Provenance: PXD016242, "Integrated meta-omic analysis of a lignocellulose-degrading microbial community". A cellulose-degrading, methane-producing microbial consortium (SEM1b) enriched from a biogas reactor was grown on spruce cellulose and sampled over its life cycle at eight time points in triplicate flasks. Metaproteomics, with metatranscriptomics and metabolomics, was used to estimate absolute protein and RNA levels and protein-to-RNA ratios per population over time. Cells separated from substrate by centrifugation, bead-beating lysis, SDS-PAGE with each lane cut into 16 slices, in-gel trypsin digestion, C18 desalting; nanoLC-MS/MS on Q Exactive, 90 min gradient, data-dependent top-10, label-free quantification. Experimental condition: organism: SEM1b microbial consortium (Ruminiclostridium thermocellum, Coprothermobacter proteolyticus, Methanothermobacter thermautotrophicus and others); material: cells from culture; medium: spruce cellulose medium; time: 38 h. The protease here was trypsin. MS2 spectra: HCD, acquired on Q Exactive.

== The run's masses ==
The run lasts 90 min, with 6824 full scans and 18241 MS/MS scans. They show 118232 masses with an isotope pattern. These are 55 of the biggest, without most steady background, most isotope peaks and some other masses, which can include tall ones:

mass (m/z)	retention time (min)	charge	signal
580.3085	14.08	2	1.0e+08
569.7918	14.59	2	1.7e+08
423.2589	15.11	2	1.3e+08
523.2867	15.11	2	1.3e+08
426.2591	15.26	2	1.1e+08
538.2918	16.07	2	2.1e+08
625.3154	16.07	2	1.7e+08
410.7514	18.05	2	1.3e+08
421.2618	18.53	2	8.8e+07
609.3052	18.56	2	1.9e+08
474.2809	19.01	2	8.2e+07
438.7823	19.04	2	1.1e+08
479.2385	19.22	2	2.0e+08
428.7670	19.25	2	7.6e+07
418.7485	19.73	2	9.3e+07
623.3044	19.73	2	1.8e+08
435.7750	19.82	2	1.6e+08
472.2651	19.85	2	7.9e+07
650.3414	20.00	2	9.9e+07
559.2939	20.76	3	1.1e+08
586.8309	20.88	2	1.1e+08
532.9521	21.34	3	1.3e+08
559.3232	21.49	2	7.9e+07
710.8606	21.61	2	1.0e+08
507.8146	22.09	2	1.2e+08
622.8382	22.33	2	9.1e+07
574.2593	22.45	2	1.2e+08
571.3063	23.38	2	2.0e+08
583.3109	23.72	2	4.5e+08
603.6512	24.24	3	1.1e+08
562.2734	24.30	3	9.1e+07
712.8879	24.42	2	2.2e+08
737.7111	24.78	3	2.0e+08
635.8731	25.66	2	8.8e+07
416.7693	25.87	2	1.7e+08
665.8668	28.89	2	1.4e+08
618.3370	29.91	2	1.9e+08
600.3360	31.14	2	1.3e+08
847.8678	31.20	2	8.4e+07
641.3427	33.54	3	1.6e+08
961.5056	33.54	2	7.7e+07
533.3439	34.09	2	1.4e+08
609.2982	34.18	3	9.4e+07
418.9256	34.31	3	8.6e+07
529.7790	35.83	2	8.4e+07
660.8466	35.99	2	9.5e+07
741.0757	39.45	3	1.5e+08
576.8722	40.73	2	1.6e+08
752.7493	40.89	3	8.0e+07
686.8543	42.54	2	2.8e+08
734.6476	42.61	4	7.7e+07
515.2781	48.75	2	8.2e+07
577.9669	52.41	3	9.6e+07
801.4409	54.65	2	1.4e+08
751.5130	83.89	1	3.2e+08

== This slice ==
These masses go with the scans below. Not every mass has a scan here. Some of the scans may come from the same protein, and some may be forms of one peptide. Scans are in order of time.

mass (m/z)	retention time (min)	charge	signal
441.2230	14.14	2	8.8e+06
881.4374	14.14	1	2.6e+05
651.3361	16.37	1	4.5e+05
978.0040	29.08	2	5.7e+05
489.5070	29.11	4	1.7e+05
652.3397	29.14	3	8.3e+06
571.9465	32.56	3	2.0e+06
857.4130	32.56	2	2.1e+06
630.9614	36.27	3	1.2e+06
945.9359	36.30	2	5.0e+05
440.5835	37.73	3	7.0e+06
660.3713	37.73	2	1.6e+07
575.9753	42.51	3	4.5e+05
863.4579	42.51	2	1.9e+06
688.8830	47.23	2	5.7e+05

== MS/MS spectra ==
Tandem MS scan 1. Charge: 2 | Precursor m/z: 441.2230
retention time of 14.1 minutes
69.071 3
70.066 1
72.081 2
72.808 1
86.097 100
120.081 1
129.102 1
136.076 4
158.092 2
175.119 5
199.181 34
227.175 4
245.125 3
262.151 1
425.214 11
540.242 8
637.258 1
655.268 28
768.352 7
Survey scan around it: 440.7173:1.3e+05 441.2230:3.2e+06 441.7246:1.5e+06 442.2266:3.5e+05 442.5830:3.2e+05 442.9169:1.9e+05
Match: IIDDYSR
Certainty: almost certain
Assignments:
m/z 86.097: L/I immonium
m/z 136.076: Y immonium
m/z 158.092: y1-NH3
m/z 175.119: y1
m/z 199.181: a2
m/z 227.175: b2
m/z 245.125: y2-NH3
m/z 262.151: y2
m/z 425.214: y3
m/z 540.242: y4
m/z 637.258: y5-H2O
m/z 655.268: y5
m/z 768.352: y6

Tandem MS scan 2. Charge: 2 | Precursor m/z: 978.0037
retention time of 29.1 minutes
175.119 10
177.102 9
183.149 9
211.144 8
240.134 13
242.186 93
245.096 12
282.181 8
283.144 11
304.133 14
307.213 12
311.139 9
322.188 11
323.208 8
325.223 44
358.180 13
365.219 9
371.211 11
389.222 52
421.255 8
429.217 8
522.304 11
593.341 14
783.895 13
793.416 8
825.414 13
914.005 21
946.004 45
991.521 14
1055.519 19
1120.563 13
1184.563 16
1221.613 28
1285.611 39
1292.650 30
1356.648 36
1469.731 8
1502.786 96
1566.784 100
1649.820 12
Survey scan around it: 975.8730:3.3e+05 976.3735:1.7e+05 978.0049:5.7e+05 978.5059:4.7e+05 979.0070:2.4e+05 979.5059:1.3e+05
Match: LKM(ox)PLATESEM(ox)VATVFR
Certainty: almost certain
Assignments:
m/z 175.119: y1
m/z 183.149: internal PL-CO
m/z 211.144: internal PL
m/z 242.186: b2
m/z 245.096: internal M(ox)P
m/z 282.181: internal PLA
m/z 322.188: y2
m/z 325.223: b3-CH4SO
m/z 358.180: internal M(ox)PL
m/z 371.211: b3-H2O
m/z 389.222: b3
m/z 421.255: y3
m/z 429.217: internal M(ox)PLA
m/z 522.304: y4
m/z 593.341: y5
m/z 783.895: y14^2+
m/z 946.004: precursor-CH4SO^2+
m/z 991.521: y9-CH4SO
m/z 1055.519: y9
m/z 1120.563: y10-CH4SO
m/z 1184.563: y10
m/z 1221.613: y11-CH4SO
m/z 1285.611: y11
m/z 1292.650: y12-CH4SO
m/z 1356.648: y12
m/z 1469.731: y13
m/z 1502.786: y14-CH4SO
m/z 1566.784: y14
m/z 1649.820: y15-CH4SO

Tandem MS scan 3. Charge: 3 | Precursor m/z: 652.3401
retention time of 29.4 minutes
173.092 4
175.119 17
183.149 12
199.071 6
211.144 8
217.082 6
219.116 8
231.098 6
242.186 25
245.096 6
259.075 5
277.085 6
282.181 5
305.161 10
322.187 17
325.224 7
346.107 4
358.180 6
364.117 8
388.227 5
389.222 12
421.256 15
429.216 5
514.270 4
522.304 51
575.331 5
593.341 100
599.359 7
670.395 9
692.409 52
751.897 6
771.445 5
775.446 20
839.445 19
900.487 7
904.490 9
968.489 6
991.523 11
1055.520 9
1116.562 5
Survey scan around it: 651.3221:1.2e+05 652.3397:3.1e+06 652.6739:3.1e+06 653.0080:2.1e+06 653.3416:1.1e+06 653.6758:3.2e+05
The same neutral mass as scan 2, at another charge and at about the same time. Recurring here: that scan's b2, b3, y1, y2, y3, y4, y5 and y9.
Match: LKM(ox)PLATESEM(ox)VATVFR
Certainty: almost certain
Assignments:
m/z 173.092: internal AT
m/z 175.119: y1
m/z 183.149: internal PL-CO
m/z 199.071: internal ES-H2O
m/z 211.144: internal PL
m/z 217.082: internal ES
m/z 231.098: internal TE
m/z 242.186: b2
m/z 245.096: internal M(ox)P
m/z 259.075: internal EM(ox)-H2O
m/z 277.085: internal EM(ox)
m/z 282.181: internal PLA
m/z 305.161: y2-NH3
m/z 322.187: y2
m/z 325.224: b3-CH4SO
m/z 346.107: internal SEM(ox)-H2O
m/z 358.180: internal M(ox)PL
m/z 364.117: internal SEM(ox)
m/z 389.222: b3
m/z 421.256: y3
m/z 429.216: internal M(ox)PLA
m/z 522.304: y4
m/z 575.331: y5-H2O
m/z 593.341: y5
m/z 599.359: b5
m/z 670.395: b6
m/z 692.409: y6
m/z 771.445: b7
m/z 775.446: y7-CH4SO
m/z 839.445: y7
m/z 900.487: b8
m/z 904.490: y8-CH4SO
m/z 968.489: y8
m/z 991.523: y9-CH4SO
m/z 1055.520: y9
m/z 1116.562: b10

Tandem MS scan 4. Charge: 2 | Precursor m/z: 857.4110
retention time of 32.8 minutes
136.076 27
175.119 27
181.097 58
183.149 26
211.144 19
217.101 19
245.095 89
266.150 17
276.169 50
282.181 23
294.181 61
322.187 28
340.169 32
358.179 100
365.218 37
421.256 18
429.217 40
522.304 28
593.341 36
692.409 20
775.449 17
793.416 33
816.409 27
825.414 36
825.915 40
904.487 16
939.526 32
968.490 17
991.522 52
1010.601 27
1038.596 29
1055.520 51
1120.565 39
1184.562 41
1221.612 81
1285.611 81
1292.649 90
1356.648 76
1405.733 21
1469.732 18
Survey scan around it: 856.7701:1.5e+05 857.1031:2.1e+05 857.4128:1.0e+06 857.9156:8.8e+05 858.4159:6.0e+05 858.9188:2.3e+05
Compared with scan 2, this peptide measures about 241.19 Da lighter. Shared peaks include scan 2's y3, y4, y5, y9, y10, y11, y12 and y13.
Match: M(ox)PLATESEM(ox)VATVFR
Certainty: highly likely
Assignments:
m/z 175.119: y1
m/z 181.097: b2-CH4SO
m/z 183.149: internal PL-CO
m/z 211.144: internal PL
m/z 217.101: a2
m/z 245.095: b2
m/z 282.181: internal PLA
m/z 294.181: b3-CH4SO
m/z 322.187: y2
m/z 340.169: b3-H2O
m/z 358.179: b3
m/z 365.218: b4-CH4SO
m/z 421.256: y3
m/z 429.217: b4
m/z 522.304: y4
m/z 593.341: y5
m/z 692.409: y6
m/z 775.449: y7-CH4SO
m/z 825.414: precursor-CH4SO^2+
m/z 825.915: precursor-CH4SO^2+ 13C
m/z 904.487: y8-CH4SO
m/z 968.490: y8
m/z 991.522: y9-CH4SO
m/z 1055.520: y9
m/z 1120.565: y10-CH4SO
m/z 1184.562: y10
m/z 1221.612: y11-CH4SO
m/z 1285.611: y11
m/z 1292.649: y12-CH4SO
m/z 1356.648: y12
m/z 1405.733: y13-CH4SO
m/z 1469.732: y13

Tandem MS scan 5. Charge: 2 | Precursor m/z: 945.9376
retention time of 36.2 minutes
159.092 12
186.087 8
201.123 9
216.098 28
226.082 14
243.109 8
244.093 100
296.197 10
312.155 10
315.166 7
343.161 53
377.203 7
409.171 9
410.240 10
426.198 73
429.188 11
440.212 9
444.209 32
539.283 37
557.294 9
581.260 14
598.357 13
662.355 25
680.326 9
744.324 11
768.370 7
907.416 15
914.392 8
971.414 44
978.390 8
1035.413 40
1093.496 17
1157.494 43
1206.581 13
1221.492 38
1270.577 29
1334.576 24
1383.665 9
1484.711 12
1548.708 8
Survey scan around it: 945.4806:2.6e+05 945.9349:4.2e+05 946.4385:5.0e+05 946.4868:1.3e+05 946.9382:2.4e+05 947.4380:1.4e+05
Match: NEVTILWGSM(ox)YGM(ox)TEK
Certainty: almost certain
Assignments:
m/z 159.092: W immonium
m/z 201.123: internal VT
m/z 216.098: a2
m/z 226.082: b2-H2O
m/z 244.093: b2
m/z 315.166: a3
m/z 343.161: b3
m/z 377.203: y3
m/z 426.198: b4-H2O
m/z 444.209: b4
m/z 539.283: b5-H2O
m/z 557.294: b5
m/z 581.260: y5
m/z 680.326: y6-CH4SO
m/z 744.324: y6
m/z 914.392: y8-CH4SO
m/z 971.414: y9-CH4SO
m/z 978.390: y8
m/z 1035.413: y9
m/z 1157.494: y10-CH4SO
m/z 1221.492: y10
m/z 1270.577: y11-CH4SO
m/z 1334.576: y11
m/z 1383.665: y12-CH4SO
m/z 1484.711: y13-CH4SO
m/z 1548.708: y13

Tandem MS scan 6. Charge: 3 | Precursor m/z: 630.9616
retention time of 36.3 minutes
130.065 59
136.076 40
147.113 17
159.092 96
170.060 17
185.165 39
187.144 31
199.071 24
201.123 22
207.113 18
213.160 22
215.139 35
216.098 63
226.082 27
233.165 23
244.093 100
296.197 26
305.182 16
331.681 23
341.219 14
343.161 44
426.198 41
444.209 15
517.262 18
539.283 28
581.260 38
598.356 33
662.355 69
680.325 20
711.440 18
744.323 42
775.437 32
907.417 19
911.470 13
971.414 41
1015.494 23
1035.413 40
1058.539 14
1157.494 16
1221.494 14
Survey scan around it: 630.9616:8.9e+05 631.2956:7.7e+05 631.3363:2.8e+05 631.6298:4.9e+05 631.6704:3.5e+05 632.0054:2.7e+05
Same neutral mass as scan 5, in a different charge state and at about the same time. The peaks in common include that scan's b2, b3, b4, y5, y6, y9 and y10.
Match: NEVTILWGSM(ox)YGM(ox)TEK
Certainty: almost certain
Assignments:
m/z 136.076: Y immonium
m/z 147.113: y1
m/z 159.092: W immonium
m/z 187.144: internal TI-CO
m/z 201.123: internal VT
m/z 215.139: internal TI
m/z 216.098: a2
m/z 226.082: b2-H2O
m/z 244.093: b2
m/z 343.161: b3
m/z 426.198: b4-H2O
m/z 444.209: b4
m/z 517.262: y5-CH4SO
m/z 539.283: b5-H2O
m/z 581.260: y5
m/z 680.325: y6-CH4SO
m/z 744.323: y6
m/z 971.414: y9-CH4SO
m/z 1035.413: y9
m/z 1157.494: y10-CH4SO
m/z 1221.494: y10

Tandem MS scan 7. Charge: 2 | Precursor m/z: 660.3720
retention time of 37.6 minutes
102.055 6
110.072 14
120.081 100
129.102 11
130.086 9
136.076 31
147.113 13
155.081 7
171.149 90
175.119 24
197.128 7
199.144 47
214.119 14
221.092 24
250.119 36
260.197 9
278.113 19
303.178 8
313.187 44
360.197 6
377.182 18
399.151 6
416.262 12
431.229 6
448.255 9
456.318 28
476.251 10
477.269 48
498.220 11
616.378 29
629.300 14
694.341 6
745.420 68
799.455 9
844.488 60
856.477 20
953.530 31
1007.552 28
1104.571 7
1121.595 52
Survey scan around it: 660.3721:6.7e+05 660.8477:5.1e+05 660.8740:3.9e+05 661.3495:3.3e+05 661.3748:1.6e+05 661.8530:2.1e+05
Match: VVNYVESILQR
Certainty: almost certain
Assignments:
m/z 102.055: E immonium
m/z 136.076: Y immonium
m/z 171.149: a2
m/z 175.119: y1
m/z 199.144: b2
m/z 214.119: internal VN
m/z 250.119: internal NY-CO
m/z 278.113: internal NY
m/z 303.178: y2
m/z 313.187: b3
m/z 377.182: internal VNY
m/z 416.262: y3
m/z 448.255: a4
m/z 476.251: b4
m/z 616.378: y5
m/z 745.420: y6
m/z 844.488: y7
m/z 1007.552: y8
m/z 1104.571: y9-NH3
m/z 1121.595: y9
Further peaks fit a co-eluting peptide: YGFPGDEVPVIK, charge 2, m/z 660.85; its peaks: y1 147.113, b2 221.092, y2 260.197, y4 456.318, y7 799.455, y8 856.477, y9 953.530

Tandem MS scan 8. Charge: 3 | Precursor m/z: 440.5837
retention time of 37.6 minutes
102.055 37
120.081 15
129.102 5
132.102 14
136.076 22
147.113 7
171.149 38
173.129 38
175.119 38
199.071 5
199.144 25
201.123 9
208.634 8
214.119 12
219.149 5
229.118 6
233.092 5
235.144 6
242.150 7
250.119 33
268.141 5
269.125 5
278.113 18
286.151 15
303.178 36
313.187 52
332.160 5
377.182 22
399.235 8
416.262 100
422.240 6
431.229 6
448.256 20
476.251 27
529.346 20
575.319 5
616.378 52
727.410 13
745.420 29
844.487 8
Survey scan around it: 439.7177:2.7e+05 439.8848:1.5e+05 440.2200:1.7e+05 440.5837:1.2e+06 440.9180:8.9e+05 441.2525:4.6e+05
The same neutral mass as scan 7, at another charge and at about the same time. Recurring here: that scan's b3, b4, y1, y2, y3, y5, y6 and y7.
Match: VVNYVESILQR
Certainty: almost certain
Assignments:
m/z 102.055: E immonium
m/z 136.076: Y immonium
m/z 171.149: a2
m/z 173.129: internal SI-CO
m/z 175.119: y1
m/z 199.144: b2
m/z 201.123: internal SI
m/z 208.634: y3^2+
m/z 214.119: internal VN
m/z 229.118: internal VE
m/z 242.150: internal LQ
m/z 250.119: internal NY-CO
m/z 278.113: internal NY
m/z 286.151: y2-NH3
m/z 303.178: y2
m/z 313.187: b3
m/z 377.182: internal VNY
m/z 399.235: y3-NH3
m/z 416.262: y3
m/z 448.256: a4
m/z 476.251: b4
m/z 529.346: y4
m/z 575.319: b5
m/z 616.378: y5
m/z 727.410: y6-H2O
m/z 745.420: y6
m/z 844.487: y7

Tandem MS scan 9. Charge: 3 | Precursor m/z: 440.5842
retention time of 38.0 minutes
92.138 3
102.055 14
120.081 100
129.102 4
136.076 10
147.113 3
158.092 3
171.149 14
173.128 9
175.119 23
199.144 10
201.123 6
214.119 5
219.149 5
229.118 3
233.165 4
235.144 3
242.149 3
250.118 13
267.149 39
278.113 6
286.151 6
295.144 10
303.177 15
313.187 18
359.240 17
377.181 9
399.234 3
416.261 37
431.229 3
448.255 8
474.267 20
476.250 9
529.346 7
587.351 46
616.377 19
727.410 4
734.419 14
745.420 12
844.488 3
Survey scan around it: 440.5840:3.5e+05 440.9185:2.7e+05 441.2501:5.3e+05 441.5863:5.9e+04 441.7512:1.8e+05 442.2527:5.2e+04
Same neutral mass as scan 7, in a different charge state and at about the same time. Shared peaks include that scan's b3, b4, y1, y2, y3, y5, y6 and y7.
Match: VVNYVESILQR
Certainty: almost certain
Assignments:
m/z 102.055: E immonium
m/z 136.076: Y immonium
m/z 158.092: y1-NH3
m/z 171.149: a2
m/z 175.119: y1
m/z 199.144: b2
m/z 286.151: y2-NH3
m/z 303.177: y2
m/z 313.187: b3
m/z 377.181: internal VNY
m/z 399.234: y3-NH3
m/z 416.261: y3
m/z 448.255: a4
m/z 476.250: b4
m/z 529.346: y4
m/z 616.377: y5
m/z 727.410: y6-H2O
m/z 745.420: y6
m/z 844.488: y7

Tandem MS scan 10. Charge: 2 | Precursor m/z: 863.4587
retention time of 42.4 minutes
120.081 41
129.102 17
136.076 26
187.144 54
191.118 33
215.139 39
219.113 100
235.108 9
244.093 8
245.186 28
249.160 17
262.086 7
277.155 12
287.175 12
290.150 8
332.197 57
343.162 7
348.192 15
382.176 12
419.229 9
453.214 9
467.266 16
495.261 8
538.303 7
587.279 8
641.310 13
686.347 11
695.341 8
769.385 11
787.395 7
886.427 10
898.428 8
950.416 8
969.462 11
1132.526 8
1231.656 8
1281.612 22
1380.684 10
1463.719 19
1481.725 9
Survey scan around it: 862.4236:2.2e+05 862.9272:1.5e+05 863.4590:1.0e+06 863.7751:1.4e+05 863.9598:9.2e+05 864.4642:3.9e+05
Match: FALYAEGTGKNEVTIL
Certainty: highly likely
Assignments:
m/z 120.081: F immonium
m/z 136.076: Y immonium
m/z 187.144: internal TI-CO
m/z 191.118: a2
m/z 215.139: internal TI
m/z 219.113: b2
m/z 235.108: internal YA
m/z 244.093: internal NE
m/z 245.186: y2
m/z 249.160: internal LY-CO
m/z 277.155: internal LY
m/z 332.197: b3
m/z 343.162: internal NEV
m/z 348.192: internal ALY
m/z 419.229: internal ALYA
m/z 467.266: a4
m/z 495.261: b4
m/z 641.310: b12^2+
m/z 695.341: b6
m/z 1231.656: y12
m/z 1281.612: b12
m/z 1380.684: b13
m/z 1463.719: b14-H2O
m/z 1481.725: b14

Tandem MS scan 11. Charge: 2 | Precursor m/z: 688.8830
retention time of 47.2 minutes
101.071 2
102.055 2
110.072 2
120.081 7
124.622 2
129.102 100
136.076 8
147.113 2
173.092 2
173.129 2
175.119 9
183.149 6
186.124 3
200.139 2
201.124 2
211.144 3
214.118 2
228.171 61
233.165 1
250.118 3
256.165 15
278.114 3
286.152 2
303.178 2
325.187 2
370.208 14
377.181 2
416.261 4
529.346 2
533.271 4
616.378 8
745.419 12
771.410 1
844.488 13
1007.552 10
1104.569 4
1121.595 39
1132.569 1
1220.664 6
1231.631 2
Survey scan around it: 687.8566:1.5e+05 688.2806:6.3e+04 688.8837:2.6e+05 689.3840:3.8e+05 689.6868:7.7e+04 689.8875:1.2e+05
Against scan 9, the neutral mass is about 57.02 Da heavier. The peaks in common include scan 9's y1, y2, y3, y4, y5, y6 and y7. Shifted by that mass: that scan's b2 to 256.165, b3 to 370.208, b4 to 533.271.
Match: (cam)-VVNYVESILQR
Certainty: more likely than not
Assignments:
m/z 101.071: Q immonium
m/z 102.055: E immonium
m/z 129.102: a1
m/z 136.076: Y immonium
m/z 173.129: internal SI-CO
m/z 175.119: y1
m/z 186.124: internal VN-CO
m/z 201.124: internal SI
m/z 214.118: internal VN
m/z 228.171: a2
m/z 250.118: internal NY-CO
m/z 256.165: b2
m/z 278.114: internal NY
m/z 286.152: y2-NH3
m/z 303.178: y2
m/z 370.208: b3
m/z 377.181: internal VNY
m/z 416.261: y3
m/z 529.346: y4
m/z 533.271: b4
m/z 616.378: y5
m/z 745.419: y6
m/z 844.488: y7
m/z 1007.552: y8
m/z 1104.569: y9-NH3
m/z 1121.595: y9
m/z 1220.664: y10

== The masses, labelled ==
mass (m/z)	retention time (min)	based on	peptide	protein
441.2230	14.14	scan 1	IIDDYSR	Beta-lactamase domain protein (A3DFI5)
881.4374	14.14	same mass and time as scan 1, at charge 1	IIDDYSR	Beta-lactamase domain protein (A3DFI5)
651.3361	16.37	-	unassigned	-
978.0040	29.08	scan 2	LKM(ox)PLATESEM(ox)VATVFR	Beta-lactamase domain protein (A3DFI5)
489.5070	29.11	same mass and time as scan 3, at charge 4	LKM(ox)PLATESEM(ox)VATVFR	Beta-lactamase domain protein (A3DFI5)
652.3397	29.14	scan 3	LKM(ox)PLATESEM(ox)VATVFR	Beta-lactamase domain protein (A3DFI5)
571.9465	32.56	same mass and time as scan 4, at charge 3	M(ox)PLATESEM(ox)VATVFR	Beta-lactamase domain protein (A3DFI5)
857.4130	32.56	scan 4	M(ox)PLATESEM(ox)VATVFR	Beta-lactamase domain protein (A3DFI5)
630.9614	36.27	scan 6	NEVTILWGSM(ox)YGM(ox)TEK	Beta-lactamase domain protein (A3DFI5)
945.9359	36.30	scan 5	NEVTILWGSM(ox)YGM(ox)TEK	Beta-lactamase domain protein (A3DFI5)
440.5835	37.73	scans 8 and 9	VVNYVESILQR	Beta-lactamase domain protein (A3DFI5)
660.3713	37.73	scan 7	VVNYVESILQR	Beta-lactamase domain protein (A3DFI5)
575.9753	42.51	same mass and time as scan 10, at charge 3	FALYAEGTGKNEVTIL	Beta-lactamase domain protein (A3DFI5)
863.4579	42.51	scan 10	FALYAEGTGKNEVTIL	Beta-lactamase domain protein (A3DFI5)
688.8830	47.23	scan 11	(cam)-VVNYVESILQR (uncertain)	Beta-lactamase domain protein (A3DFI5), if the peptide is right

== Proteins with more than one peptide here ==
- Scans 1, 2, 3, 4, 5, 6, 7, 8, 9 and 10: 6 peptides of Beta-lactamase domain protein (Cthe_1485, A3DFI5, Acetivibrio thermocellus). These scans cover residues 250-293 and 301-317 of its 417 residues. Scan 11 may belong here too.